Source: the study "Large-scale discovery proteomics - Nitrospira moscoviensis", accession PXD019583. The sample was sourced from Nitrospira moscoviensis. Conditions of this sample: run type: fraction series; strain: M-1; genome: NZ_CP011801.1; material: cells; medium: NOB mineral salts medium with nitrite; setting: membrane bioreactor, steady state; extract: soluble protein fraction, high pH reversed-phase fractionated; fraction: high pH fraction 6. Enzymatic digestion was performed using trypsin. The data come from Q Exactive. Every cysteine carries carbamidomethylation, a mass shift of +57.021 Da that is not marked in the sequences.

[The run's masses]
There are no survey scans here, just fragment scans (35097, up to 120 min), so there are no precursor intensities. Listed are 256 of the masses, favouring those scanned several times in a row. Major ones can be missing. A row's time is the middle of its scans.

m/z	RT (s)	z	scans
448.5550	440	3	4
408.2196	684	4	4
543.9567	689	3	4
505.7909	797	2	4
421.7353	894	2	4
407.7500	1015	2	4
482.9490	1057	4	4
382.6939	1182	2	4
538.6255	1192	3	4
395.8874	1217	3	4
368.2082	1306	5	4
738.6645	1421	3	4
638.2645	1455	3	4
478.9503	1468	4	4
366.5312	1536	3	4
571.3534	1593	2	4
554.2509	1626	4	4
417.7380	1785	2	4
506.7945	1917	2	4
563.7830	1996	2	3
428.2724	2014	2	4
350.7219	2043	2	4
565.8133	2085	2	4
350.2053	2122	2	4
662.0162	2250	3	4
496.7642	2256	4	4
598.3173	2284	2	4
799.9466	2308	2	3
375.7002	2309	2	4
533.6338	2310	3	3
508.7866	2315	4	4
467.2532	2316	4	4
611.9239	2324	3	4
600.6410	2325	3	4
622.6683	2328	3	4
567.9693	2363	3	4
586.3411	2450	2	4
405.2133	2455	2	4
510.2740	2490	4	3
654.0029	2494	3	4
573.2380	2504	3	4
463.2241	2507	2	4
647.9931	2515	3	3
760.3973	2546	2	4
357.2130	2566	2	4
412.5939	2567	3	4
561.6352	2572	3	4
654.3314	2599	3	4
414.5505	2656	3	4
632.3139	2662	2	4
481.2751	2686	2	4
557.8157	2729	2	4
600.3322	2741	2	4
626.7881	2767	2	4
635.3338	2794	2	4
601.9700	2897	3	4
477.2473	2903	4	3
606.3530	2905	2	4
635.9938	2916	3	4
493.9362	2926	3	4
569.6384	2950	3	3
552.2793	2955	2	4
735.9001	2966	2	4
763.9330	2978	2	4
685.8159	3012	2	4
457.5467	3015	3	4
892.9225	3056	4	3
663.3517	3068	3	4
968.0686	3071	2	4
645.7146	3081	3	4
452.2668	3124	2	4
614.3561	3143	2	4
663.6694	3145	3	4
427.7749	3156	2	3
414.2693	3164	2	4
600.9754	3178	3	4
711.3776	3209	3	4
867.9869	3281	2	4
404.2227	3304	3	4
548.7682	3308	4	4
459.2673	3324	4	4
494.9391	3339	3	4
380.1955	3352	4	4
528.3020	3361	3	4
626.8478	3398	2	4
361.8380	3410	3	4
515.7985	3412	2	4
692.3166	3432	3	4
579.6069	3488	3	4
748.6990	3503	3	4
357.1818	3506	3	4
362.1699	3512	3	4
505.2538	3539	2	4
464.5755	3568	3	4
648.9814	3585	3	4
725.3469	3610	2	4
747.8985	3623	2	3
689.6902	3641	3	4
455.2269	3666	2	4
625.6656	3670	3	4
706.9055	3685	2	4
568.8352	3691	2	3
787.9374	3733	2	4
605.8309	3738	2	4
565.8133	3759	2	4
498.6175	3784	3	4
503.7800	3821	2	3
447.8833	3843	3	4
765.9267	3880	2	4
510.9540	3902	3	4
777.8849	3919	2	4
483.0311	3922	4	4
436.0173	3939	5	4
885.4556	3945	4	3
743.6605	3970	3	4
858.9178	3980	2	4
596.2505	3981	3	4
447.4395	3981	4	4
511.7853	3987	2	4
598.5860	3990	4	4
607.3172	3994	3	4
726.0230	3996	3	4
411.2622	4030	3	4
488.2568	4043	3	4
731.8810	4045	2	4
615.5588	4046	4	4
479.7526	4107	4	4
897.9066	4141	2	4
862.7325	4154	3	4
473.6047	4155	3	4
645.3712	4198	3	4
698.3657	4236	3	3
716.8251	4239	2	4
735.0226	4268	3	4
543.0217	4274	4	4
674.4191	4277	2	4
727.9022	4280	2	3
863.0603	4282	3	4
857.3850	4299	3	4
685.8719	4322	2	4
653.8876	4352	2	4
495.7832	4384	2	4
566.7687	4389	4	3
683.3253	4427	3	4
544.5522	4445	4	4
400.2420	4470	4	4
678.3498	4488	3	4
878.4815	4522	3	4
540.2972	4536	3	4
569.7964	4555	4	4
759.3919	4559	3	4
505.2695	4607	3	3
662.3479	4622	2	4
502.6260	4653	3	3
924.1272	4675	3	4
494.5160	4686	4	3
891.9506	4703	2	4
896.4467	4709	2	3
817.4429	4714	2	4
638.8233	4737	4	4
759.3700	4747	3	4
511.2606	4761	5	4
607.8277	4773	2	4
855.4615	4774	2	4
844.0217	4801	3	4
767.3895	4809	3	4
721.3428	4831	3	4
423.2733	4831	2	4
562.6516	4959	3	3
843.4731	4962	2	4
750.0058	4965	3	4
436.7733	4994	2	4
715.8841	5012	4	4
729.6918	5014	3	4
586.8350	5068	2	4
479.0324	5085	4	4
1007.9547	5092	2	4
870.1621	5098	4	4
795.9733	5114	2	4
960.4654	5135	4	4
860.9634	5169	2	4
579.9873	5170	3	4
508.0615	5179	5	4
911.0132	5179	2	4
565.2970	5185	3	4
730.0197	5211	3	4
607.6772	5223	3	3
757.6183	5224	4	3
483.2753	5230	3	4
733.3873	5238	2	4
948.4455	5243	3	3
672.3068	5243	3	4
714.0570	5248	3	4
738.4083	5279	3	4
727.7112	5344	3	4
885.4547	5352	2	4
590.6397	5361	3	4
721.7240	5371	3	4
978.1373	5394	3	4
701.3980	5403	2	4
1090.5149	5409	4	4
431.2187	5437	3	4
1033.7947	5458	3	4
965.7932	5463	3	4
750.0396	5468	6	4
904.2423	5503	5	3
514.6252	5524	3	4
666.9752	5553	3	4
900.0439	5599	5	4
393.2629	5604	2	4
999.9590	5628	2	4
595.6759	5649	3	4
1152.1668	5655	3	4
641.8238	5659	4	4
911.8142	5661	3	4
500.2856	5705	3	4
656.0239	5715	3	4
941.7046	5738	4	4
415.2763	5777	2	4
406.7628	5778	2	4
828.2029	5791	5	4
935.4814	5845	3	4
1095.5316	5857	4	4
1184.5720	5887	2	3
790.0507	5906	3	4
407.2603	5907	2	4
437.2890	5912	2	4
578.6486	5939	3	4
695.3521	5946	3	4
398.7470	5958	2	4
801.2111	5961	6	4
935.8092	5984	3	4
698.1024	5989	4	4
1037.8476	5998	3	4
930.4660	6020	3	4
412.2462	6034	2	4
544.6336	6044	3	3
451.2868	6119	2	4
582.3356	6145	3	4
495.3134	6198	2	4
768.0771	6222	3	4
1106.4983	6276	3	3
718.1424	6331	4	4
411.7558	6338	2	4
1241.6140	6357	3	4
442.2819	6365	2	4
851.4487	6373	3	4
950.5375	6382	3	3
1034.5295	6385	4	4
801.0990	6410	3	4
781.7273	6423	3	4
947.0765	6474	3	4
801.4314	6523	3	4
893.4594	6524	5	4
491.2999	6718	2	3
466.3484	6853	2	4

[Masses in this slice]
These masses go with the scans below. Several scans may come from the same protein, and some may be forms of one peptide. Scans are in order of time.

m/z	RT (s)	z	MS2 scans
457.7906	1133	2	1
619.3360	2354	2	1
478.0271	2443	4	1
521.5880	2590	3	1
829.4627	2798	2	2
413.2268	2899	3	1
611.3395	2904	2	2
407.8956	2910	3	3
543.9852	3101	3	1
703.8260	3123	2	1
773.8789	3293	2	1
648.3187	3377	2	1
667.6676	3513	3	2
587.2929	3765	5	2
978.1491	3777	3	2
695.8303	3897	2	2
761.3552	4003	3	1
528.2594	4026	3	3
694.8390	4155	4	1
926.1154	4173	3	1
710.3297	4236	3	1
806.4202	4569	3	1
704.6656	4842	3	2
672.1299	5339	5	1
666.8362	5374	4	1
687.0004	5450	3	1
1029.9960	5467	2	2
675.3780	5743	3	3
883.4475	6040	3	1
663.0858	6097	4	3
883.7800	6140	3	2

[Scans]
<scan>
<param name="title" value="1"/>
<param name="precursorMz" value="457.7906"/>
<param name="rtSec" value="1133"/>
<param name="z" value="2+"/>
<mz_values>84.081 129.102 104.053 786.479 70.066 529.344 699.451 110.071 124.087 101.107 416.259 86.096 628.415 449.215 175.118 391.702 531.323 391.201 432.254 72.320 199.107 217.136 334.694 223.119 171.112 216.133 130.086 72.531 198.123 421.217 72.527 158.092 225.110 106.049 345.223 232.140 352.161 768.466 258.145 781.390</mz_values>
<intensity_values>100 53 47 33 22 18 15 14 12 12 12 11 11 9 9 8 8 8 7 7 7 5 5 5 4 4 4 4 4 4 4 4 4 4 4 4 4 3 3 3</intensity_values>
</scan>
Proposed peptide: KSAVLALGR [firm, 99%]
Protein: HEAT repeat domain-containing protein (NITMOv2_1179, A0A0K2G9J4)
Peak assignments:
m/z 175.118: y1+
m/z 232.140: y2+
m/z 345.223: y3+
m/z 416.259: y4+
m/z 529.344: y5+
m/z 628.415: y6+
m/z 699.451: y7+
m/z 786.479: y8+
m/z 216.133: b2+
m/z 158.092: y1-NH3+
m/z 768.466: y8-H2O+
m/z 198.123: b2-H2O+
m/z 199.107: b2-NH3+
m/z 101.107: a1+
m/z 258.145: internal SAV
m/z 84.081: imm K-NH3
m/z 86.096: imm L/I

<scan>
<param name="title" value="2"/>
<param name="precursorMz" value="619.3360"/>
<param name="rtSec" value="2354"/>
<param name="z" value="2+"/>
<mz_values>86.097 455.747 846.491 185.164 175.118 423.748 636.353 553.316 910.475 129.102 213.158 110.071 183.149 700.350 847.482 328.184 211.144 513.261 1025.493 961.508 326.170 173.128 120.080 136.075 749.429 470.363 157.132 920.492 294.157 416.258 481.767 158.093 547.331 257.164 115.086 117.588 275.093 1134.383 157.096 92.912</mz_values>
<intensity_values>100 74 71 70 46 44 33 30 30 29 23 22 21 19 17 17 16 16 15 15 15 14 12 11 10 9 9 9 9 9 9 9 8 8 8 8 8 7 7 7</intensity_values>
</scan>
Proposed peptide: VLDPLM(ox)HQLR [firm, 99%]
Protein: HEAT repeat domain-containing protein (NITMOv2_1179, A0A0K2G9J4)
Peak assignments:
m/z 175.118: y1+
m/z 416.258: y3+
m/z 553.316: y4+
m/z 700.350: y5+
m/z 455.747: y7++
m/z 513.261: y8++
m/z 213.158: b2+
m/z 328.184: b3+
m/z 158.093: y1-NH3+
m/z 636.353: y5-CH4SO+
m/z 846.491: y7-CH4SO+
m/z 423.748: y7-CH4SO++
m/z 961.508: y8-CH4SO+
m/z 185.164: a2+
m/z 183.149: internal PL-CO
m/z 211.144: internal PL
m/z 326.170: internal LDP
m/z 86.097: imm L/I
m/z 110.071: imm H

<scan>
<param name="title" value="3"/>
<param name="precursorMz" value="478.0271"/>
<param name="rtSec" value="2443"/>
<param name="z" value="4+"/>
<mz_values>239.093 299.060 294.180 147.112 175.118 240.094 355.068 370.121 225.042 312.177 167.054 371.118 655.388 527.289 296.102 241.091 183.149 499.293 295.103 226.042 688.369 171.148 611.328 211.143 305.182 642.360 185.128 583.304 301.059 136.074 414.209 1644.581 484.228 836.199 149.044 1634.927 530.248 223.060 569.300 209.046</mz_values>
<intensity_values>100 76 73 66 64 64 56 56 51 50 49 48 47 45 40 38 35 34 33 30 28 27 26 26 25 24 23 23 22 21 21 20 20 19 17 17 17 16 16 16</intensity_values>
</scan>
Proposed peptide: GREAIKPLLKDPDMVVK [good, 90%]
Protein: HEAT repeat domain-containing protein (NITMOv2_1179, A0A0K2G9J4)
Peak assignments:
m/z 147.112: y1+
m/z 688.369: y6+
m/z 499.293: y13+++
m/z 414.209: b4+
m/z 527.289: b5+
m/z 655.388: b6+

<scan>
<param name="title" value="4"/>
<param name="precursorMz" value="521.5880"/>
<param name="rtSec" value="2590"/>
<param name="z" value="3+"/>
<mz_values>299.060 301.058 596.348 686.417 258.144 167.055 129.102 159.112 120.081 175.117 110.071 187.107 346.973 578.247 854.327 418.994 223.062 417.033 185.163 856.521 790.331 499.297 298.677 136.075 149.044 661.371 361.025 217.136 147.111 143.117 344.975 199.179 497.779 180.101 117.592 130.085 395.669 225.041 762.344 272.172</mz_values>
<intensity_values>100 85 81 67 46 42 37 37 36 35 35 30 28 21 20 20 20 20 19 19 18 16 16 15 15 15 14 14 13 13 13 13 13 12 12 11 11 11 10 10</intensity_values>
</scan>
Proposed peptide: RFGCGM(ox)EIPGGPLR [good, 90%]
Protein: Uncharacterized protein (NITMOv2_0519, A0A0K2G7Q4)
Peak assignments:
m/z 175.117: y1+
m/z 499.297: y5+
m/z 596.348: y6+
m/z 298.677: y6++
m/z 578.247: b5+
m/z 854.327: b7+
m/z 790.331: b7-CH4SO+
m/z 120.081: imm F

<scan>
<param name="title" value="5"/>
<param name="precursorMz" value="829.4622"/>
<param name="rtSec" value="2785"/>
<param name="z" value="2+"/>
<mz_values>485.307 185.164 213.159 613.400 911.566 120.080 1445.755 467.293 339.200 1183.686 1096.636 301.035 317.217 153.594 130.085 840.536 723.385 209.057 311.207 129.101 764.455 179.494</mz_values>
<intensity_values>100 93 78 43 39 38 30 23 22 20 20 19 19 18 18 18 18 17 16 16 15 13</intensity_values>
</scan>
Proposed peptide: VLFDSGQAQVKPAGLK [firm, 99%]
Protein: OmpA-like domain-containing protein (NITMOv2_2507, A0A0K2GD97)
Peak assignments:
m/z 317.217: y3+
m/z 485.307: y5+
m/z 613.400: y6+
m/z 840.536: y8+
m/z 911.566: y9+
m/z 1096.636: y11+
m/z 1183.686: y12+
m/z 1445.755: y14+
m/z 723.385: y14++
m/z 213.159: b2+
m/z 129.101: y1-H2O+
m/z 130.085: y1-NH3+
m/z 185.164: a2+
m/z 339.200: internal PAGL
m/z 120.080: imm F

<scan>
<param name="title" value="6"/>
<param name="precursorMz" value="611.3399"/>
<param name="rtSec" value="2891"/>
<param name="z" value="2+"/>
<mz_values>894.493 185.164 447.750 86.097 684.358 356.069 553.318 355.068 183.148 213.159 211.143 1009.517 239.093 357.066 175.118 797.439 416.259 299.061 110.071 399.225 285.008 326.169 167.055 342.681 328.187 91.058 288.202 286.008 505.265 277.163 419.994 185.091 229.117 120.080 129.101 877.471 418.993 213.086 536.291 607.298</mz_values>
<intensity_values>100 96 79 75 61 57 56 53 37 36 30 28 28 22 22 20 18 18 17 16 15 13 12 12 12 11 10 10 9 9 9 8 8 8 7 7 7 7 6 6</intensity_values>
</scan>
Compared with scan 2, the neutral mass is about 15.99 Da lighter. Shared peaks include scan 2's b2+, b3+, y1+, y3+ and y4+. Shifted by that mass, divided by the ion's charge: scan 2's y5+ to 684.358, y7++ to 447.750, y8++ to 505.265.
Proposed peptide: VLDPLMHQLR [firm, 99%]
Protein: HEAT repeat domain-containing protein (NITMOv2_1179, A0A0K2G9J4)
Peak assignments:
m/z 175.118: y1+
m/z 288.202: y2+
m/z 416.259: y3+
m/z 553.318: y4+
m/z 684.358: y5+
m/z 342.681: y5++
m/z 797.439: y6+
m/z 399.225: y6++
m/z 894.493: y7+
m/z 447.750: y7++
m/z 1009.517: y8+
m/z 505.265: y8++
m/z 213.159: b2+
m/z 328.187: b3+
m/z 536.291: y4-NH3+
m/z 877.471: y7-NH3+
m/z 185.164: a2+
m/z 183.148: internal PL-CO
m/z 185.091: internal DP-CO
m/z 211.143: internal PL
m/z 213.086: internal DP
m/z 229.117: internal LD
m/z 326.169: internal LDP
m/z 607.298: internal PLMHQ
m/z 86.097: imm L/I
m/z 110.071: imm H

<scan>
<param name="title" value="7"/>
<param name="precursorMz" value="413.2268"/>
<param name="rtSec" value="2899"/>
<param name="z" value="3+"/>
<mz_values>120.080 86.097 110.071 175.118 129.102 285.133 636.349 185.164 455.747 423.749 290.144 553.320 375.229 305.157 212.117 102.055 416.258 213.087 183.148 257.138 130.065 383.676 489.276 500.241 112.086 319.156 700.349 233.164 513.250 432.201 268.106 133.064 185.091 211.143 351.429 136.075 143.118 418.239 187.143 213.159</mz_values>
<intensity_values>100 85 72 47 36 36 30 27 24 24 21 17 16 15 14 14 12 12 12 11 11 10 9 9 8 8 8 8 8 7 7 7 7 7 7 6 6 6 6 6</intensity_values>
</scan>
The same neutral mass as scan 2, at another charge, but 9 min later. The peaks in common include scan 2's b2+, y1+, y3+, y4+, y5+ and y7++.
Proposed peptide: VLDPLM(ox)HQLR [firm, 99%]
Protein: HEAT repeat domain-containing protein (NITMOv2_1179, A0A0K2G9J4)
Peak assignments:
m/z 175.118: y1+
m/z 416.258: y3+
m/z 553.320: y4+
m/z 700.349: y5+
m/z 455.747: y7++
m/z 213.159: b2+
m/z 636.349: y5-CH4SO+
m/z 423.749: y7-CH4SO++
m/z 185.164: a2+
m/z 86.097: imm L/I
m/z 110.071: imm H
m/z 112.086: imm R-NH3

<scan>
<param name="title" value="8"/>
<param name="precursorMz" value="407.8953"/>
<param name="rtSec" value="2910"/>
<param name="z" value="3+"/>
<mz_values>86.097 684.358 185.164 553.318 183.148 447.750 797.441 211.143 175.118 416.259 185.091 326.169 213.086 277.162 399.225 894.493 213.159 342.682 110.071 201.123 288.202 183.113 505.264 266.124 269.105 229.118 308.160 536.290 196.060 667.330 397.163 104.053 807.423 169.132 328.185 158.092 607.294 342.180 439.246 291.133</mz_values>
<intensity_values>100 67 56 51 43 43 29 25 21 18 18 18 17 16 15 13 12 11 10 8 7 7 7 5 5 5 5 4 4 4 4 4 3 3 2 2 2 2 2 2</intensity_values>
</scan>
The same neutral mass as scan 6, in a different charge state and at about the same time. Shared peaks include that scan's y4+, y5+, y5++, y6+, y6++, y7+, y7++ and y8++.
Proposed peptide: VLDPLMHQLR [firm, 99%]
Protein: HEAT repeat domain-containing protein (NITMOv2_1179, A0A0K2G9J4)
Peak assignments:
m/z 175.118: y1+
m/z 288.202: y2+
m/z 416.259: y3+
m/z 553.318: y4+
m/z 277.162: y4++
m/z 684.358: y5+
m/z 342.682: y5++
m/z 797.441: y6+
m/z 399.225: y6++
m/z 894.493: y7+
m/z 447.750: y7++
m/z 505.264: y8++
m/z 213.159: b2+
m/z 328.185: b3+
m/z 158.092: y1-NH3+
m/z 536.290: y4-NH3+
m/z 667.330: y5-NH3+
m/z 185.164: a2+
m/z 183.148: internal PL-CO
m/z 185.091: internal DP-CO
m/z 201.123: internal LD-CO
m/z 211.143: internal PL
m/z 213.086: internal DP
m/z 229.118: internal LD
m/z 266.124: internal HQ
m/z 269.105: internal MH
m/z 326.169: internal LDP
m/z 342.180: internal PLM
m/z 397.163: internal MHQ
m/z 86.097: imm L/I
m/z 104.053: imm M
m/z 110.071: imm H

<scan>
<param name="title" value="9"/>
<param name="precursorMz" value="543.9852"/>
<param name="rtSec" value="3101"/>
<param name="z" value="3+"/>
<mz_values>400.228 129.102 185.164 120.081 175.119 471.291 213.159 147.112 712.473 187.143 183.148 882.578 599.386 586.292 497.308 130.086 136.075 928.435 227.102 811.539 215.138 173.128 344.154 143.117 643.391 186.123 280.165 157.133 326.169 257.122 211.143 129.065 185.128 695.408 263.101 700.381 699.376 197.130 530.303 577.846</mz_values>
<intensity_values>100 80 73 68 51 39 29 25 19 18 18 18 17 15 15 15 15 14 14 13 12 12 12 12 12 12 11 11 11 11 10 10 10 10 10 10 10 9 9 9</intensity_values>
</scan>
Proposed peptide: VLFDSGQAVIKPAGVK at M+1 [firm, 99%]
Protein: a variant or close relative of OmpA-like domain-containing protein (NITMOv2_2507, A0A0K2GD97)
Peak assignments:
m/z 147.112: y1+
m/z 471.291: y5+
m/z 599.386: y6+
m/z 712.473: y7+
m/z 811.539: y8+
m/z 882.578: y9+
m/z 577.846: y12++
m/z 213.159: b2+
m/z 129.102: y1-H2O+
m/z 130.086: y1-NH3+
m/z 497.308: y10-NH3++
m/z 700.381: y14-NH3++
m/z 185.164: a2+
m/z 129.065: internal AG
m/z 257.122: internal GQA
m/z 263.101: internal FD
m/z 344.154: internal SGQA
m/z 120.081: imm F

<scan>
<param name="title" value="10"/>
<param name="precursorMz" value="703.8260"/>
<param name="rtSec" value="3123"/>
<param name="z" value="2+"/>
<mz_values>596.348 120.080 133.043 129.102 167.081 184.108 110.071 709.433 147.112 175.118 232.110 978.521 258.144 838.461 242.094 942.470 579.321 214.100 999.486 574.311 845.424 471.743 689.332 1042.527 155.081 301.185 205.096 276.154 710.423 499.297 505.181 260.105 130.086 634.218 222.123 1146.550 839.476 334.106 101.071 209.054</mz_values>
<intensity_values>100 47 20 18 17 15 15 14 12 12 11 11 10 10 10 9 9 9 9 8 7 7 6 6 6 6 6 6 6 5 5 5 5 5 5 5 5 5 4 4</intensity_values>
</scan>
Against scan 4, the neutral mass is about 156.10 Da lighter. The peaks in common include that scan's y1+, y5+ and y6+.
Proposed peptide: FGCGM(ox)EIPGGPLR [firm, 99%]
Protein: Uncharacterized protein (NITMOv2_0519, A0A0K2G7Q4)
Peak assignments:
m/z 175.118: y1+
m/z 499.297: y5+
m/z 596.348: y6+
m/z 709.433: y7+
m/z 1042.527: y10+
m/z 205.096: b2+
m/z 579.321: y6-NH3+
m/z 505.181: b5-CH4SO+
m/z 155.081: internal PG
m/z 334.106: internal GM(ox)E
m/z 120.080: imm F
m/z 133.043: imm C(cam)

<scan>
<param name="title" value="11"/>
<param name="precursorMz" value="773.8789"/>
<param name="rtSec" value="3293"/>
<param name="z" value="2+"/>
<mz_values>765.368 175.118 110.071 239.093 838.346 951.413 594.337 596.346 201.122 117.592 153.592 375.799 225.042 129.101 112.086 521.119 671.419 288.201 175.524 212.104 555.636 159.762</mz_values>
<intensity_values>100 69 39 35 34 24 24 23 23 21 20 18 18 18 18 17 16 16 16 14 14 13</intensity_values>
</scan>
Proposed peptide: RFGCGMEIPGGPLR [good, 90%]
Protein: Uncharacterized protein (NITMOv2_0519, A0A0K2G7Q4)
Peak assignments:
m/z 175.118: y1+
m/z 288.201: y2+
m/z 596.346: y6+
m/z 951.413: b8+
m/z 765.368: precursor-NH3++
m/z 212.104: internal PGG
m/z 112.086: imm R-NH3

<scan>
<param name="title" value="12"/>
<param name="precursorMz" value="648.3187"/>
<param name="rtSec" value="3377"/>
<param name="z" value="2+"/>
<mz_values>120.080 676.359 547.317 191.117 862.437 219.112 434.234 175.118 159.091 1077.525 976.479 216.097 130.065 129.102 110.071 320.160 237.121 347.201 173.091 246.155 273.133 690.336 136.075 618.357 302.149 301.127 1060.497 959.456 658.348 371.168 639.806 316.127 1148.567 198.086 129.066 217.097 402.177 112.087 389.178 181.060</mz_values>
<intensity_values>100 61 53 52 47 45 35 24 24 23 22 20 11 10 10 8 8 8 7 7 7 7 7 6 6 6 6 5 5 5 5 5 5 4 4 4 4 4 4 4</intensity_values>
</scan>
Proposed peptide: FATNWELSTAR [firm, 99%]
Protein: OmpA-like domain-containing protein (NITMOv2_2507, A0A0K2GD97)
Peak assignments:
m/z 175.118: y1+
m/z 246.155: y2+
m/z 347.201: y3+
m/z 434.234: y4+
m/z 547.317: y5+
m/z 676.359: y6+
m/z 862.437: y7+
m/z 976.479: y8+
m/z 1077.525: y9+
m/z 1148.567: y10+
m/z 219.112: b2+
m/z 320.160: b3+
m/z 658.348: y6-H2O+
m/z 959.456: y8-NH3+
m/z 1060.497: y9-NH3+
m/z 302.149: b3-H2O+
m/z 191.117: a2+
m/z 639.806: precursor-NH3++
m/z 173.091: internal AT
m/z 198.086: internal TN-H2O
m/z 216.097: internal TN
m/z 273.133: internal NW-CO
m/z 301.127: internal NW
m/z 316.127: internal WE
m/z 402.177: internal TNW
m/z 112.087: imm R-NH3
m/z 120.080: imm F
m/z 159.091: imm W

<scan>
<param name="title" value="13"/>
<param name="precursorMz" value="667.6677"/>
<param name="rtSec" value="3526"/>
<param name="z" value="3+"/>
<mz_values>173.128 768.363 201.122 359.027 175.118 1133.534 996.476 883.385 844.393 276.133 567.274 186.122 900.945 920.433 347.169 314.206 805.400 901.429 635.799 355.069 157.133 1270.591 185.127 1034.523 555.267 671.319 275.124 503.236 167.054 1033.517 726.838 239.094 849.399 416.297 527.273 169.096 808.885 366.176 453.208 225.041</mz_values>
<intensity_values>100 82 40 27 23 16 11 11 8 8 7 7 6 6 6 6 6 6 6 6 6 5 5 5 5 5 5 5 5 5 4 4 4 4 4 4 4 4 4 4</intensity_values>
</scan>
Proposed peptide: TVIAFQAHHIDPAFYDR [firm, 99%]
Protein: Uncharacterized protein (NITMOv2_0519, A0A0K2G7Q4)
Peak assignments:
m/z 175.118: y1+
m/z 453.208: y3+
m/z 671.319: y5+
m/z 768.363: y6+
m/z 883.385: y7+
m/z 996.476: y8+
m/z 1133.534: y9+
m/z 567.274: y9++
m/z 1270.591: y10+
m/z 635.799: y10++
m/z 808.885: y13++
m/z 844.393: y14++
m/z 900.945: y15++
m/z 201.122: b2+
m/z 314.206: b3+
m/z 726.838: y12-NH3++
m/z 173.128: a2+
m/z 157.133: internal IA-CO
m/z 169.096: internal PA
m/z 185.127: internal IA
m/z 275.124: internal HH
m/z 276.133: internal FQ
m/z 347.169: internal AFQ
m/z 366.176: internal HID
m/z 503.236: internal HHID

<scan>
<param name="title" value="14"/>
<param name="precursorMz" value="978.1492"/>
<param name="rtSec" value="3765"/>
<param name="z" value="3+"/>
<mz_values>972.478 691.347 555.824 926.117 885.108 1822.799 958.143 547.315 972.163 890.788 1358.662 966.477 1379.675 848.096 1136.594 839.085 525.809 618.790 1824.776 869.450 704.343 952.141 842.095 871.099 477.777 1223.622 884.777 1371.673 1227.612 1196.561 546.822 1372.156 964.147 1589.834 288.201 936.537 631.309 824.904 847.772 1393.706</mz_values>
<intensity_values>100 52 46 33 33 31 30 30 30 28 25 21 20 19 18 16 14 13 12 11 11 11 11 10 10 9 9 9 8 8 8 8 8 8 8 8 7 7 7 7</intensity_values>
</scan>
Proposed peptide: FDEGGPYSSSGARPWIDAVNREPIRR [tentative, 60%]; or another sequence or form [tentative, 40%]
Protein: Uncharacterized protein (NITMOv2_0519, A0A0K2G7Q4), if the peptide is right
Peak assignments:
m/z 555.824: y9++
m/z 847.772: y23+++
m/z 890.788: y24+++
m/z 1822.799: b17+
m/z 1196.561: b22++
m/z 1379.675: b25++
m/z 546.822: y9-H2O++
m/z 547.315: y9-NH3++
m/z 972.163: precursor-H2O+++
m/z 972.478: precursor-NH3+++

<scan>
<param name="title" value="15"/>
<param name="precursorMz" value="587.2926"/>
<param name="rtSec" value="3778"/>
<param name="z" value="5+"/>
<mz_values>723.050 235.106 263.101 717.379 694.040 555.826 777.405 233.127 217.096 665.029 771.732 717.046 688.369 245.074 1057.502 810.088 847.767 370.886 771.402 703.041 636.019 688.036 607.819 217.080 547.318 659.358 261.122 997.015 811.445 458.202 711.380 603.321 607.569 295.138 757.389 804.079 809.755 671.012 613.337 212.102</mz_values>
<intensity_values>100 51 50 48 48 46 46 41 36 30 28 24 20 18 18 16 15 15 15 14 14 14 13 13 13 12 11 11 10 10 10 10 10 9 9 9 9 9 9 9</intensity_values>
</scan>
Proposed peptide: FDEGGPYSSSGARPWIDAVNREPIRR [good, 90%]
Protein: Uncharacterized protein (NITMOv2_0519, A0A0K2G7Q4)
Peak assignments:
m/z 555.826: y9++
m/z 370.886: y9+++
m/z 613.337: y10++
m/z 811.445: y13++
m/z 636.019: y16+++
m/z 665.029: y17+++
m/z 694.040: y18+++
m/z 723.050: y19+++
m/z 777.405: y20+++
m/z 809.755: y21+++
m/z 847.767: y23+++
m/z 263.101: b2+
m/z 547.318: y9-NH3++
m/z 235.106: a2+
m/z 212.102: internal GGP
m/z 217.080: internal DE-CO
m/z 233.127: internal PY-CO
m/z 245.074: internal DE
m/z 261.122: internal PY
m/z 810.088: y21+++ iso1

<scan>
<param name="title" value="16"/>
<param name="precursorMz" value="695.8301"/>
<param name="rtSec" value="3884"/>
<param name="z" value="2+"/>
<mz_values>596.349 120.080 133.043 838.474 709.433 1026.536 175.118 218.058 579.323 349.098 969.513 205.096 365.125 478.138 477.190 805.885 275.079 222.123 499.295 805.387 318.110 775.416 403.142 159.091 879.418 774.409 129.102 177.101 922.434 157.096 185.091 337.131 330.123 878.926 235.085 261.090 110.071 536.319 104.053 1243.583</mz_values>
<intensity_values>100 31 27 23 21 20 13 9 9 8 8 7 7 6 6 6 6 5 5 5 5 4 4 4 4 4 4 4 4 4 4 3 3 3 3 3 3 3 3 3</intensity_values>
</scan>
Compared with scan 10, this peptide measures about 15.99 Da lighter. Shared peaks include that scan's b2+, y1+, y5+, y6+ and y7+. Moved by the same mass: that scan's y10+ to 1026.536.
Proposed peptide: FGCGMEIPGGPLR [firm, 99%]
Protein: Uncharacterized protein (NITMOv2_0519, A0A0K2G7Q4)
Peak assignments:
m/z 175.118: y1+
m/z 499.295: y5+
m/z 596.349: y6+
m/z 709.433: y7+
m/z 838.474: y8+
m/z 969.513: y9+
m/z 1026.536: y10+
m/z 1243.583: y12+
m/z 205.096: b2+
m/z 365.125: b3+
m/z 579.323: y6-NH3+
m/z 177.101: a2+
m/z 337.131: a3+
m/z 218.058: internal GC
m/z 261.090: internal ME
m/z 275.079: internal GCG
m/z 318.110: internal GME
m/z 349.098: internal CGM
m/z 478.138: internal CGME
m/z 104.053: imm M
m/z 120.080: imm F
m/z 133.043: imm C(cam)

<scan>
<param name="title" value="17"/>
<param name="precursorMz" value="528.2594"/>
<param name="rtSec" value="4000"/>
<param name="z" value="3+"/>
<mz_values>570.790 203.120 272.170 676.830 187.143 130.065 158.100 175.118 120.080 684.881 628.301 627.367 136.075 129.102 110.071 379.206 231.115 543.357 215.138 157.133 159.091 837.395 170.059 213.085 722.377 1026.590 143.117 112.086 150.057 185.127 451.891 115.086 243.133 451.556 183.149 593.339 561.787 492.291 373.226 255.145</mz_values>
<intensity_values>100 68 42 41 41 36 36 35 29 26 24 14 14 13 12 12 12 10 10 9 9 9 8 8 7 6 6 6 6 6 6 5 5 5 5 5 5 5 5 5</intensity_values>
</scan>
Proposed peptide: MVPDFRDETIGFR [firm, 99%]
Protein: Sulfatase-modifying factor enzyme-like domain-containing protein (NITMOv2_3646, A0A0K2GGF1)
Peak assignments:
m/z 175.118: y1+
m/z 379.206: y3+
m/z 492.291: y4+
m/z 593.339: y5+
m/z 722.377: y6+
m/z 837.395: y7+
m/z 570.790: y9++
m/z 628.301: y10++
m/z 676.830: y11++
m/z 451.556: y11+++
m/z 231.115: b2+
m/z 561.787: y9-H2O++
m/z 203.120: a2+
m/z 187.143: internal TI-CO
m/z 213.085: internal PD
m/z 215.138: internal TI
m/z 112.086: imm R-NH3
m/z 120.080: imm F
m/z 451.891: y11+++ iso1

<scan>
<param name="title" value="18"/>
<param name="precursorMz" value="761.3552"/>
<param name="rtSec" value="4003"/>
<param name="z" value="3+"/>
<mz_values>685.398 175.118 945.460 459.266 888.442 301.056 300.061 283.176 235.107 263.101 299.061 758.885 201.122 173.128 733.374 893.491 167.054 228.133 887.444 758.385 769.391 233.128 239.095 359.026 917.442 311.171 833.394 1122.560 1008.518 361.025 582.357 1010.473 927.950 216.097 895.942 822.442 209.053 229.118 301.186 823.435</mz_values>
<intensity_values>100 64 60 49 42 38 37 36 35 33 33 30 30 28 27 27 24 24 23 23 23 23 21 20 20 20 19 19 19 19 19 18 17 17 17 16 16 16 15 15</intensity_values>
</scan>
Proposed peptide: FDEGGPYSSSGARPWIDAVNR at M+1 [good, 90%]
Protein: Uncharacterized protein (NITMOv2_0519, A0A0K2G7Q4)
Peak assignments:
m/z 175.118: y1+
m/z 459.266: y4+
m/z 758.385: y14++
m/z 888.442: y16++
m/z 945.460: y18++
m/z 263.101: b2+
m/z 235.107: a2+
m/z 216.097: internal SGA
m/z 758.885: y14++ iso1

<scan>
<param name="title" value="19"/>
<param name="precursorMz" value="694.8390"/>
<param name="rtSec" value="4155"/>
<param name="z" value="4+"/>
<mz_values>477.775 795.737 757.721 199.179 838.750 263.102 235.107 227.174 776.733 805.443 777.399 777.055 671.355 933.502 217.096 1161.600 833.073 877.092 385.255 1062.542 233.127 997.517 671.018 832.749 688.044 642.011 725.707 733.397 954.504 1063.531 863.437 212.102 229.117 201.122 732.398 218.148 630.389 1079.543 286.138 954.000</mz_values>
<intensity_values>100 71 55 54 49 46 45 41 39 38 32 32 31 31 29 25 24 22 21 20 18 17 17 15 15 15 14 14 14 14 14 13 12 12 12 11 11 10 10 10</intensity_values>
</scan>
Compared with scan 15, the neutral mass is about 156.10 Da lighter. The peaks in common include scan 15's b2+. Shifted by that mass, divided by the ion's charge: scan 15's y9++ to 477.775 (y8++ here), y13++ to 733.397 (y12++ here), y18+++ to 642.011 (y17+++ here), y19+++ to 671.018 (y18+++ here), y21+++ to 757.721 (y20+++ here).
Proposed peptide: FDEGGPYSSSGARPWIDAVNREPIR [good, 90%]
Protein: Uncharacterized protein (NITMOv2_0519, A0A0K2G7Q4)
Peak assignments:
m/z 385.255: y3+
m/z 477.775: y8++
m/z 733.397: y12++
m/z 642.011: y17+++
m/z 671.018: y18+++
m/z 757.721: y20+++
m/z 776.733: y21+++
m/z 795.737: y22+++
m/z 838.750: y23+++
m/z 877.092: y24+++
m/z 263.102: b2+
m/z 954.000: y17-NH3++
m/z 997.517: y18-NH3++
m/z 235.107: a2+
m/z 201.122: internal ID-CO
m/z 212.102: internal GGP
m/z 229.117: internal ID
m/z 286.138: internal DAV
m/z 671.355: y18+++ iso1
m/z 954.504: y17-NH3++ iso1

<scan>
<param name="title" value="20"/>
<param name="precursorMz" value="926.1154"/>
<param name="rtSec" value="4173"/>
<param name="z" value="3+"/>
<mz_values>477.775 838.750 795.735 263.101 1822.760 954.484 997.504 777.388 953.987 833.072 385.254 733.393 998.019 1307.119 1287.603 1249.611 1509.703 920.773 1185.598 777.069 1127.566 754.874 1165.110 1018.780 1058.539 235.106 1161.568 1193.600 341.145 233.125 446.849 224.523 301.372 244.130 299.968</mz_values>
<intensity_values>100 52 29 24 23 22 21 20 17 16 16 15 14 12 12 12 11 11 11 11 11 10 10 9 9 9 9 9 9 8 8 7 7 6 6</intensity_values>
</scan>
Same neutral mass as scan 19, in a different charge state and at about the same time. The peaks in common include scan 19's b2+, y3+, y8++, y12++, y22+++ and y23+++.
Proposed peptide: FDEGGPYSSSGARPWIDAVNREPIR [tentative, 60%]; or another sequence or form [tentative, 40%]
Protein: Uncharacterized protein (NITMOv2_0519, A0A0K2G7Q4), if the peptide is right
Peak assignments:
m/z 385.254: y3+
m/z 477.775: y8++
m/z 733.393: y12++
m/z 795.735: y22+++
m/z 838.750: y23+++
m/z 263.101: b2+
m/z 953.987: y17-NH3++
m/z 997.504: y18-NH3++
m/z 1127.566: y20-NH3++
m/z 235.106: a2+
m/z 341.145: internal EGGP
m/z 954.484: y17-NH3++ iso1

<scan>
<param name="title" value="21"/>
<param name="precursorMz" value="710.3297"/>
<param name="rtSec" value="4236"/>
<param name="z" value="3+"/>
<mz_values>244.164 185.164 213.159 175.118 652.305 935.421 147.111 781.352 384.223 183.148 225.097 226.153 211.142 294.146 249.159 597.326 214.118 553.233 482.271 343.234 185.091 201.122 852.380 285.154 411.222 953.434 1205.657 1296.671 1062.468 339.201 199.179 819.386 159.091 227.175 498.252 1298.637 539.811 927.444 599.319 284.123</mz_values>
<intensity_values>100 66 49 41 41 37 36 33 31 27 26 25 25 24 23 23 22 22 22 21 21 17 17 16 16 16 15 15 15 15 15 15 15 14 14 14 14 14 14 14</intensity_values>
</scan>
Proposed peptide: HSEQAVEATIAFCNYIM(ox)K at M+1 [firm, 99%]
Protein: Uncharacterized protein (NITMOv2_0519, A0A0K2G7Q4)
Peak assignments:
m/z 147.111: y1+
m/z 294.146: y2+
m/z 1062.468: y8+
m/z 225.097: b2+
m/z 553.233: b5+
m/z 652.305: b6+
m/z 852.380: b8+
m/z 953.434: b9+
m/z 343.234: y3-CH4SO+
m/z 935.421: b9-H2O+

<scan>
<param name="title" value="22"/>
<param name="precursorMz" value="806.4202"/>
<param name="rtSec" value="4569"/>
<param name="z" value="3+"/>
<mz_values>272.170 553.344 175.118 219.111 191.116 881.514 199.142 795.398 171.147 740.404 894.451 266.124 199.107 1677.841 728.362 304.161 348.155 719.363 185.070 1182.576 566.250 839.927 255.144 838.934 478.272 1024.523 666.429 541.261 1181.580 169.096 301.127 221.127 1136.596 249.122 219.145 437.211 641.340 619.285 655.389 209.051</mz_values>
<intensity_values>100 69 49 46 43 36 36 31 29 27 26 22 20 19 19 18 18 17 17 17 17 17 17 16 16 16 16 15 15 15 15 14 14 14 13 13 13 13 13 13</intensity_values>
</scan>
Proposed peptide: VVIYHQPALDVTDAVTKEFDR at M+1 [good, 90%]
Protein: Putative Outer membrane chaperone Skp (NITMOv2_3538, A0A0K2GG53)
Peak assignments:
m/z 175.118: y1+
m/z 437.211: y3+
m/z 219.111: y3++
m/z 566.250: y4+
m/z 795.398: y6+
m/z 894.451: y7+
m/z 1181.580: y10+
m/z 838.934: y15++
m/z 199.142: b2+
m/z 740.404: b6+
m/z 1136.596: b10+
m/z 171.147: a2+
m/z 1182.576: y10+ iso1

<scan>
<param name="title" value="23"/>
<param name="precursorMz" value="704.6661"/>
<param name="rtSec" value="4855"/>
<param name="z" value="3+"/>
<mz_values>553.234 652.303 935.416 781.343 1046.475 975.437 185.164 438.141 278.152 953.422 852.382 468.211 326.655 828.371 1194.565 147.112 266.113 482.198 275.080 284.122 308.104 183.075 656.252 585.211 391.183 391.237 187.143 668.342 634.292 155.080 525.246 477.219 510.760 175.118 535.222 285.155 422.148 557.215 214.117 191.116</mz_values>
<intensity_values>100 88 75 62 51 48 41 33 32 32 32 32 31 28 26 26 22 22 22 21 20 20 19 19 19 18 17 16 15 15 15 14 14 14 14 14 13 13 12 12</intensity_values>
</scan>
Proposed peptide: HSEQAVEATIAFCNYIMK [firm, 99%]
Protein: Uncharacterized protein (NITMOv2_0519, A0A0K2G7Q4)
Peak assignments:
m/z 147.112: y1+
m/z 278.152: y2+
m/z 391.237: y3+
m/z 668.342: y5+
m/z 828.371: y6+
m/z 975.437: y7+
m/z 1046.475: y8+
m/z 482.198: b4+
m/z 553.234: b5+
m/z 652.303: b6+
m/z 326.655: b6++
m/z 781.343: b7+
m/z 852.382: b8+
m/z 953.422: b9+
m/z 477.219: b9++
m/z 535.222: b5-H2O+
m/z 634.292: b6-H2O+
m/z 935.416: b9-H2O+
m/z 468.211: b9-H2O++
m/z 525.246: b10-NH3++
m/z 275.080: internal CN
m/z 308.104: internal FC
m/z 422.148: internal FCN
m/z 438.141: internal CNY
m/z 585.211: internal FCNY

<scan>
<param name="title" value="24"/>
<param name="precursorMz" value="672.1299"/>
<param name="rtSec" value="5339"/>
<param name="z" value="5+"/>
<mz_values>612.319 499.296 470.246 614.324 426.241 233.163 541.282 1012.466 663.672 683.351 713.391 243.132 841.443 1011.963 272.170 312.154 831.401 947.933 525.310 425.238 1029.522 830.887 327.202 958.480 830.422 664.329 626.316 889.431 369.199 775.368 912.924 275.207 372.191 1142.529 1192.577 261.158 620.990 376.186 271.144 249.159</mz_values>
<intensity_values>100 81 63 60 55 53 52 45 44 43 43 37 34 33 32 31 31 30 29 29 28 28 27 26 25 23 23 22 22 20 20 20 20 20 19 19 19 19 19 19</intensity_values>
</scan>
Proposed peptide: EIFLDAFAIDRYEVTNHQYAQFAAATGHR at M+2 [good, 85%]; or another sequence or form [speculative, 15%]
Protein: Sulfatase-modifying factor enzyme-like domain-containing protein (NITMOv2_3646, A0A0K2GGF1)
Peak assignments:
m/z 369.199: y3+
m/z 470.246: y4+
m/z 541.282: y5+
m/z 271.144: y5++
m/z 612.319: y6+
m/z 683.351: y7+
m/z 830.422: y8+
m/z 958.480: y9+
m/z 1029.522: y10+
m/z 1192.577: y11+
m/z 889.431: y23+++
m/z 243.132: b2+
m/z 372.191: b3-H2O+
m/z 376.186: internal FLD

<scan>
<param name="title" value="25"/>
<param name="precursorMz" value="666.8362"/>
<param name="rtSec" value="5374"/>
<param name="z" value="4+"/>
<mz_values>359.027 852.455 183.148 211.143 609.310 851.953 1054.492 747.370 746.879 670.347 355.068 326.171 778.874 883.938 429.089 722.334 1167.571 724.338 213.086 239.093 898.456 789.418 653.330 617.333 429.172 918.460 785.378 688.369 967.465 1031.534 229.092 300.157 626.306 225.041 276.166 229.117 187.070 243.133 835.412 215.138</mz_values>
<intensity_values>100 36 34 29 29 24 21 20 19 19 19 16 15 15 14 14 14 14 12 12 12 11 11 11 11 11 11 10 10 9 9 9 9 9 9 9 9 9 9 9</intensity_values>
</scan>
Proposed peptide: IKNNEAIDPLIEM(ox)LSDKDWFTR [firm, 99%]
Protein: HEAT repeat domain-containing protein (NITMOv2_1179, A0A0K2G9J4)
Peak assignments:
m/z 276.166: y2+
m/z 609.310: y4+
m/z 724.338: y5+
m/z 967.465: y7+
m/z 1054.492: y8+
m/z 1167.571: y9+
m/z 722.334: y11++
m/z 778.874: y12++
m/z 835.412: y13++
m/z 883.938: y14++
m/z 300.157: b5++
m/z 670.347: b6+
m/z 898.456: b8+
m/z 653.330: b6-NH3+
m/z 326.171: internal IDP
m/z 429.172: internal NNEA

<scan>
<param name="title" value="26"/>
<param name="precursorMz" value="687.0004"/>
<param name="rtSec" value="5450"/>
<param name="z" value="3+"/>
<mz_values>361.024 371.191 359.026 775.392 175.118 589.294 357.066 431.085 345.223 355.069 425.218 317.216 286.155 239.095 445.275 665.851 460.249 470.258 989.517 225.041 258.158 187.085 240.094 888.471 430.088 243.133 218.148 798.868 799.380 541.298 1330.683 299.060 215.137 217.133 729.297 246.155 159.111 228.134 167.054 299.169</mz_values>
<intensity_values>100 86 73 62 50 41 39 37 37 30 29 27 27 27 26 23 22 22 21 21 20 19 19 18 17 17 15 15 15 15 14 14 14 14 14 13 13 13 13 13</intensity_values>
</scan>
Proposed peptide: VWEGPCPPFTLSVEDAVR [firm, 99%]
Protein: Uncharacterized protein (NITMOv2_0519, A0A0K2G7Q4)
Peak assignments:
m/z 175.118: y1+
m/z 345.223: y3+
m/z 460.249: y4+
m/z 589.294: y5+
m/z 775.392: y7+
m/z 888.471: y8+
m/z 989.517: y9+
m/z 1330.683: y12+
m/z 665.851: y12++
m/z 286.155: b2+
m/z 729.297: b6+
m/z 258.158: a2+

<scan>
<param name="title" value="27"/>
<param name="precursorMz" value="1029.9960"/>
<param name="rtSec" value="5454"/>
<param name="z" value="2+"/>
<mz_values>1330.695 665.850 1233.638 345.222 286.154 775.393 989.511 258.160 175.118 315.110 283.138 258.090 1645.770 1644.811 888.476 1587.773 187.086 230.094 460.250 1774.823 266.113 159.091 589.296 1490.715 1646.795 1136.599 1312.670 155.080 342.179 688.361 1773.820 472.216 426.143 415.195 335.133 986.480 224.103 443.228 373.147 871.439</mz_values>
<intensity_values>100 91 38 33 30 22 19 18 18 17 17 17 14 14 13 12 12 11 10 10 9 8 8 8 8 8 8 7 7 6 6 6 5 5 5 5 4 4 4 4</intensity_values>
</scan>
The same neutral mass as scan 26, at another charge and at about the same time. The peaks in common include that scan's y3+, y4+, y5+, y7+, y8+, y9+, y12+ and y12++.
Proposed peptide: VWEGPCPPFTLSVEDAVR [firm, 99%]
Protein: Uncharacterized protein (NITMOv2_0519, A0A0K2G7Q4)
Peak assignments:
m/z 175.118: y1+
m/z 345.222: y3+
m/z 460.250: y4+
m/z 589.296: y5+
m/z 688.361: y6+
m/z 775.393: y7+
m/z 888.476: y8+
m/z 989.511: y9+
m/z 1136.599: y10+
m/z 1233.638: y11+
m/z 1330.695: y12+
m/z 665.850: y12++
m/z 1490.715: y13+
m/z 1587.773: y14+
m/z 1644.811: y15+
m/z 1773.820: y16+
m/z 286.154: b2+
m/z 415.195: b3+
m/z 472.216: b4+
m/z 443.228: y4-NH3+
m/z 871.439: y8-NH3+
m/z 1312.670: y12-H2O+
m/z 258.160: a2+
m/z 155.080: internal GP
m/z 230.094: internal PC-CO
m/z 258.090: internal PC
m/z 315.110: internal GPC
m/z 342.179: internal PPF
m/z 373.147: internal WEG
m/z 159.091: imm W
m/z 1774.823: y16+ iso1

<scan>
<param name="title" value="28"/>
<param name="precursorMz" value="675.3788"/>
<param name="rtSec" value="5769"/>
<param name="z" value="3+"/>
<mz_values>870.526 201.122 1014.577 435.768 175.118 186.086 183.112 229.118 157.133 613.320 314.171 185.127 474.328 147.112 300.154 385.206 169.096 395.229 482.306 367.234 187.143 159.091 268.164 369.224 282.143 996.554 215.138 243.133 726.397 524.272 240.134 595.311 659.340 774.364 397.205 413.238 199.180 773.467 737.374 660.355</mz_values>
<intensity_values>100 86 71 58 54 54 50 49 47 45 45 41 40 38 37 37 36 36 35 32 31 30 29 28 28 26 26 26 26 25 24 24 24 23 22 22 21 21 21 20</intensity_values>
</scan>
Proposed peptide: EVAIEALGQVGSPAVETLLK [firm, 99%]
Protein: HEAT repeat domain-containing protein (NITMOv2_1179, A0A0K2G9J4)
Peak assignments:
m/z 147.112: y1+
m/z 187.143: y3++
m/z 474.328: y4+
m/z 773.467: y7+
m/z 870.526: y8+
m/z 435.768: y8++
m/z 1014.577: y10+
m/z 229.118: b2+
m/z 300.154: b3+
m/z 413.238: b4+
m/z 613.320: b6+
m/z 726.397: b7+
m/z 996.554: y10-H2O+
m/z 282.143: b3-H2O+
m/z 395.229: b4-H2O+
m/z 524.272: b5-H2O+
m/z 595.311: b6-H2O+
m/z 201.122: a2+
m/z 157.133: internal AI-CO
m/z 169.096: internal PA
m/z 185.127: internal AI
m/z 186.086: internal GQ
m/z 215.138: internal TL
m/z 243.133: internal IE
m/z 268.164: internal PAV
m/z 314.171: internal AIE
m/z 385.206: internal AIEA
m/z 397.205: internal PAVE

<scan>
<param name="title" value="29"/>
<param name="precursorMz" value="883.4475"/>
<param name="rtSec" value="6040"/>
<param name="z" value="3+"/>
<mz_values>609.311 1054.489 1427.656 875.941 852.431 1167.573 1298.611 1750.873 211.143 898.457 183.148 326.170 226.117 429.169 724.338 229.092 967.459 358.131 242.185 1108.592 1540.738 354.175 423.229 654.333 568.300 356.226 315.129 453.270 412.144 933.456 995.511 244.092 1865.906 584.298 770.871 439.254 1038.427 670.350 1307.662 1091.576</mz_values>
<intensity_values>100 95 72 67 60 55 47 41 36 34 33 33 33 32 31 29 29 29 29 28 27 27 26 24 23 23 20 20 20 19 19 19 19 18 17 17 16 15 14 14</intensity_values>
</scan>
Against scan 25, this peptide measures about 16.00 Da lighter. Recurring here: that scan's b6+, b8+, y4+, y5+, y7+, y8+ and y9+. Moved by the same mass, divided by the ion's charge: scan 25's y12++ to 770.871, y14++ to 875.941.
Proposed peptide: IKNNEAIDPLIEMLSDKDWFTR [firm, 99%]
Protein: HEAT repeat domain-containing protein (NITMOv2_1179, A0A0K2G9J4)
Peak assignments:
m/z 423.229: y3+
m/z 609.311: y4+
m/z 724.338: y5+
m/z 852.431: y6+
m/z 967.459: y7+
m/z 1054.489: y8+
m/z 1167.573: y9+
m/z 1298.611: y10+
m/z 1427.656: y11+
m/z 1540.738: y12+
m/z 770.871: y12++
m/z 1750.873: y14+
m/z 875.941: y14++
m/z 1865.906: y15+
m/z 933.456: y15++
m/z 242.185: b2+
m/z 356.226: b3+
m/z 670.350: b6+
m/z 898.457: b8+
m/z 995.511: b9+
m/z 1108.592: b10+
m/z 1091.576: b10-NH3+
m/z 183.148: internal PL-CO
m/z 211.143: internal PL
m/z 229.092: internal NN
m/z 244.092: internal NE
m/z 315.129: internal NEA
m/z 326.170: internal IDP
m/z 358.131: internal NNE
m/z 429.169: internal NNEA
m/z 439.254: internal IDPL
m/z 453.270: internal PLIE

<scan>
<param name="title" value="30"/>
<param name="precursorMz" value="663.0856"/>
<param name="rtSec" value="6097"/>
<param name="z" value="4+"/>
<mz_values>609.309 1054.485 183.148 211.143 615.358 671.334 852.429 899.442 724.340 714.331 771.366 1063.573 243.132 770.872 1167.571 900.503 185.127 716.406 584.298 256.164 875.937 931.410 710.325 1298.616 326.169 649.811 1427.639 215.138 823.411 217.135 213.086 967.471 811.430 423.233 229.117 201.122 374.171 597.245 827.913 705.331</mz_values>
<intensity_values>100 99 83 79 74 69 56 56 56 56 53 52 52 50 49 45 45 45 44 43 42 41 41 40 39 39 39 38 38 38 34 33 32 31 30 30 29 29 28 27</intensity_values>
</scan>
Proposed peptide: IKN(deam)NEAIDPLIEMLSDKDWFTR [tentative, 50%]; or IKNN(deam)EAIDPLIEMLSDKDWFTR [tentative, 45%]
Protein: HEAT repeat domain-containing protein (NITMOv2_1179, A0A0K2G9J4)
Peak assignments, taking the likeliest candidate:
m/z 423.233: y3+
m/z 609.309: y4+
m/z 724.340: y5+
m/z 852.429: y6+
m/z 967.471: y7+
m/z 1054.485: y8+
m/z 1167.571: y9+
m/z 584.298: y9++
m/z 1298.616: y10+
m/z 649.811: y10++
m/z 1427.639: y11+
m/z 714.331: y11++
m/z 770.872: y12++
m/z 875.937: y14++
m/z 671.334: b6+
m/z 899.442: b8+
m/z 705.331: y11-H2O++
m/z 183.148: internal PL-CO
m/z 185.127: internal AI
m/z 201.122: internal LS
m/z 211.143: internal PL
m/z 213.086: internal DP
m/z 215.138: internal IE-CO
m/z 229.117: internal ID
m/z 243.132: internal IE
m/z 326.169: internal IDP
m/z 374.171: internal IEM
m/z 771.366: y12++ iso1

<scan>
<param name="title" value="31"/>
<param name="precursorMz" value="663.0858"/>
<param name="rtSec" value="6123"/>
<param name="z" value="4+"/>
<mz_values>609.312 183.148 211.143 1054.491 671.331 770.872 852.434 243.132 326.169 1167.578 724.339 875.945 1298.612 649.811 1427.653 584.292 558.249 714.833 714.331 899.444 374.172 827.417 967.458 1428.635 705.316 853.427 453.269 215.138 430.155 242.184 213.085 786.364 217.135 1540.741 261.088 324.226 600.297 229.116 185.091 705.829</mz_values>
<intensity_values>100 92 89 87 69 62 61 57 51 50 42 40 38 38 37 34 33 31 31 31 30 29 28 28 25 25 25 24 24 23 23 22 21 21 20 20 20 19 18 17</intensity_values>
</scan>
Compared with scan 29, this peptide measures about 0.99 Da heavier. Recurring here: scan 29's y7+, y8+, y9+, y10+, y11+, y12+, y12++ and y14++. Shifted by that mass: that scan's b6+ to 671.331, b8+ to 899.444.
Proposed peptide: IKNN(deam)EAIDPLIEMLSDKDWFTR [tentative, 50%]; or IKN(deam)NEAIDPLIEMLSDKDWFTR [tentative, 45%]
Protein: HEAT repeat domain-containing protein (NITMOv2_1179, A0A0K2G9J4)
Peak assignments, taking the likeliest candidate:
m/z 609.312: y4+
m/z 724.339: y5+
m/z 852.434: y6+
m/z 967.458: y7+
m/z 1054.491: y8+
m/z 1167.578: y9+
m/z 584.292: y9++
m/z 1298.612: y10+
m/z 649.811: y10++
m/z 1427.653: y11+
m/z 714.331: y11++
m/z 1540.741: y12+
m/z 770.872: y12++
m/z 827.417: y13++
m/z 875.945: y14++
m/z 242.184: b2+
m/z 600.297: b5+
m/z 671.331: b6+
m/z 899.444: b8+
m/z 183.148: internal PL-CO
m/z 185.091: internal DP-CO
m/z 211.143: internal PL
m/z 213.085: internal DP
m/z 215.138: internal IE-CO
m/z 229.116: internal ID
m/z 243.132: internal IE
m/z 261.088: internal EM
m/z 324.226: internal PLI
m/z 326.169: internal IDP
m/z 374.172: internal IEM
m/z 430.155: internal NN(deam)EA
m/z 453.269: internal PLIE
m/z 714.833: y11++ iso1

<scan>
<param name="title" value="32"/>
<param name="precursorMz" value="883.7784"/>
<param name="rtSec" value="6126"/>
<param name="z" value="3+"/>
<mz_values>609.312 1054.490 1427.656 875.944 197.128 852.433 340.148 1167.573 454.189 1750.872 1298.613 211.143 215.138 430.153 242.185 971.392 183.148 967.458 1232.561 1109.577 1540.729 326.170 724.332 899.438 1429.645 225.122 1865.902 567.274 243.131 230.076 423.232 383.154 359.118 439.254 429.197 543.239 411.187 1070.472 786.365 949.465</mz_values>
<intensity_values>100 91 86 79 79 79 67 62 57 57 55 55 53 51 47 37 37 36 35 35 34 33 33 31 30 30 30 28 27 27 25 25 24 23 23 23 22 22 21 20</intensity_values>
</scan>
Proposed peptide: IKNN(deam)EAIDPLIEMLSDKDWFTR [tentative, 50%]; or IKN(deam)NEAIDPLIEMLSDKDWFTR [tentative, 45%]
Protein: HEAT repeat domain-containing protein (NITMOv2_1179, A0A0K2G9J4)
Peak assignments, taking the likeliest candidate:
m/z 423.232: y3+
m/z 609.312: y4+
m/z 724.332: y5+
m/z 852.433: y6+
m/z 967.458: y7+
m/z 1054.490: y8+
m/z 1167.573: y9+
m/z 1298.613: y10+
m/z 1427.656: y11+
m/z 1540.729: y12+
m/z 1750.872: y14+
m/z 875.944: y14++
m/z 1865.902: y15+
m/z 242.185: b2+
m/z 899.438: b8+
m/z 1109.577: b10+
m/z 183.148: internal PL-CO
m/z 211.143: internal PL
m/z 215.138: internal IE-CO
m/z 225.122: internal IE-H2O
m/z 230.076: internal NN(deam)
m/z 243.131: internal IE
m/z 326.170: internal IDP
m/z 359.118: internal NN(deam)E
m/z 429.197: internal N(deam)EAI
m/z 430.153: internal NN(deam)EA
m/z 439.254: internal IDPL

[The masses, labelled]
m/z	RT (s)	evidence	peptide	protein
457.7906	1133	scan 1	KSAVLALGR	HEAT repeat domain-containing protein (A0A0K2G9J4)
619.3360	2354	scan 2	VLDPLM(ox)HQLR	HEAT repeat domain-containing protein (A0A0K2G9J4)
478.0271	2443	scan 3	GREAIKPLLKDPDMVVK	HEAT repeat domain-containing protein (A0A0K2G9J4)
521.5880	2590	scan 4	RFGCGM(ox)EIPGGPLR	Uncharacterized protein (A0A0K2G7Q4)
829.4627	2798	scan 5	VLFDSGQAQVKPAGLK	OmpA-like domain-containing protein (A0A0K2GD97)
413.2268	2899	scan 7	VLDPLM(ox)HQLR	HEAT repeat domain-containing protein (A0A0K2G9J4)
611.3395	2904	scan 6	VLDPLMHQLR	HEAT repeat domain-containing protein (A0A0K2G9J4)
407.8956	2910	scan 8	VLDPLMHQLR	HEAT repeat domain-containing protein (A0A0K2G9J4)
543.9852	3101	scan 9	VLFDSGQAVIKPAGVK at M+1	a variant or close relative of OmpA-like domain-containing protein (A0A0K2GD97)
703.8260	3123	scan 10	FGCGM(ox)EIPGGPLR	Uncharacterized protein (A0A0K2G7Q4)
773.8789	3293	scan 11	RFGCGMEIPGGPLR	Uncharacterized protein (A0A0K2G7Q4)
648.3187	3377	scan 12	FATNWELSTAR	OmpA-like domain-containing protein (A0A0K2GD97)
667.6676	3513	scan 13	TVIAFQAHHIDPAFYDR	Uncharacterized protein (A0A0K2G7Q4)
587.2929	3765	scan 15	FDEGGPYSSSGARPWIDAVNREPIRR	Uncharacterized protein (A0A0K2G7Q4)
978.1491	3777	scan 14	FDEGGPYSSSGARPWIDAVNREPIRR (uncertain)	Uncharacterized protein (A0A0K2G7Q4), if the peptide is right
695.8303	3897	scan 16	FGCGMEIPGGPLR	Uncharacterized protein (A0A0K2G7Q4)
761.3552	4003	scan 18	FDEGGPYSSSGARPWIDAVNR at M+1	Uncharacterized protein (A0A0K2G7Q4)
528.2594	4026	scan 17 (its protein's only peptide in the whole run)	MVPDFRDETIGFR	Sulfatase-modifying factor enzyme-like domain-containing protein (A0A0K2GGF1) (rests on one peptide)
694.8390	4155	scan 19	FDEGGPYSSSGARPWIDAVNREPIR	Uncharacterized protein (A0A0K2G7Q4)
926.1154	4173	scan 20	FDEGGPYSSSGARPWIDAVNREPIR (uncertain)	Uncharacterized protein (A0A0K2G7Q4), if the peptide is right
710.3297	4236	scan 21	HSEQAVEATIAFCNYIM(ox)K at M+1	Uncharacterized protein (A0A0K2G7Q4)
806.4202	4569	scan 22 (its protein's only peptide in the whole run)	VVIYHQPALDVTDAVTKEFDR at M+1	Putative Outer membrane chaperone Skp (A0A0K2GG53) (rests on one peptide)
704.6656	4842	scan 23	HSEQAVEATIAFCNYIMK	Uncharacterized protein (A0A0K2G7Q4)
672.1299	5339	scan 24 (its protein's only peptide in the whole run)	EIFLDAFAIDRYEVTNHQYAQFAAATGHR at M+2	Sulfatase-modifying factor enzyme-like domain-containing protein (A0A0K2GGF1) (rests on one peptide)
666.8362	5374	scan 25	IKNNEAIDPLIEM(ox)LSDKDWFTR	HEAT repeat domain-containing protein (A0A0K2G9J4)
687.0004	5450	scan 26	VWEGPCPPFTLSVEDAVR	Uncharacterized protein (A0A0K2G7Q4)
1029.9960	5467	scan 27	VWEGPCPPFTLSVEDAVR	Uncharacterized protein (A0A0K2G7Q4)
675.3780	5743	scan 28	EVAIEALGQVGSPAVETLLK	HEAT repeat domain-containing protein (A0A0K2G9J4)
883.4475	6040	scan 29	IKNNEAIDPLIEMLSDKDWFTR	HEAT repeat domain-containing protein (A0A0K2G9J4)
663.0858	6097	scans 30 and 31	IKNN(deam)EAIDPLIEMLSDKDWFTR (site uncertain)	HEAT repeat domain-containing protein (A0A0K2G9J4)
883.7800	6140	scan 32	IKNN(deam)EAIDPLIEMLSDKDWFTR (site uncertain)	HEAT repeat domain-containing protein (A0A0K2G9J4)

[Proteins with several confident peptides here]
- Scans 1, 2, 3, 6, 7, 8, 25, 28, 29, 30, 31 and 32: 5 peptides of HEAT repeat domain-containing protein (NITMOv2_1179, A0A0K2G9J4). These scans cover residues 104-123, 146-155, 191-221 and 236-252 of its 274 residues.
- Scans 4, 10, 11, 13, 15, 16, 18, 19, 21, 23, 26 and 27: 8 peptides of Uncharacterized protein (NITMOv2_0519, A0A0K2G7Q4). These scans cover residues 28-41, 305-322, 329-372 and 386-402 of its 438 residues. Scans 14 and 20 may belong here too.
- Scans 5, 9 and 12: 3 peptides of OmpA-like domain-containing protein (NITMOv2_2507, A0A0K2GD97) or of its close relatives.
- Scans 17 and 24: 2 peptides of Sulfatase-modifying factor enzyme-like domain-containing protein (NITMOv2_3646, A0A0K2GGF1). These scans cover residues 84-112 and 268-280 of its 313 residues.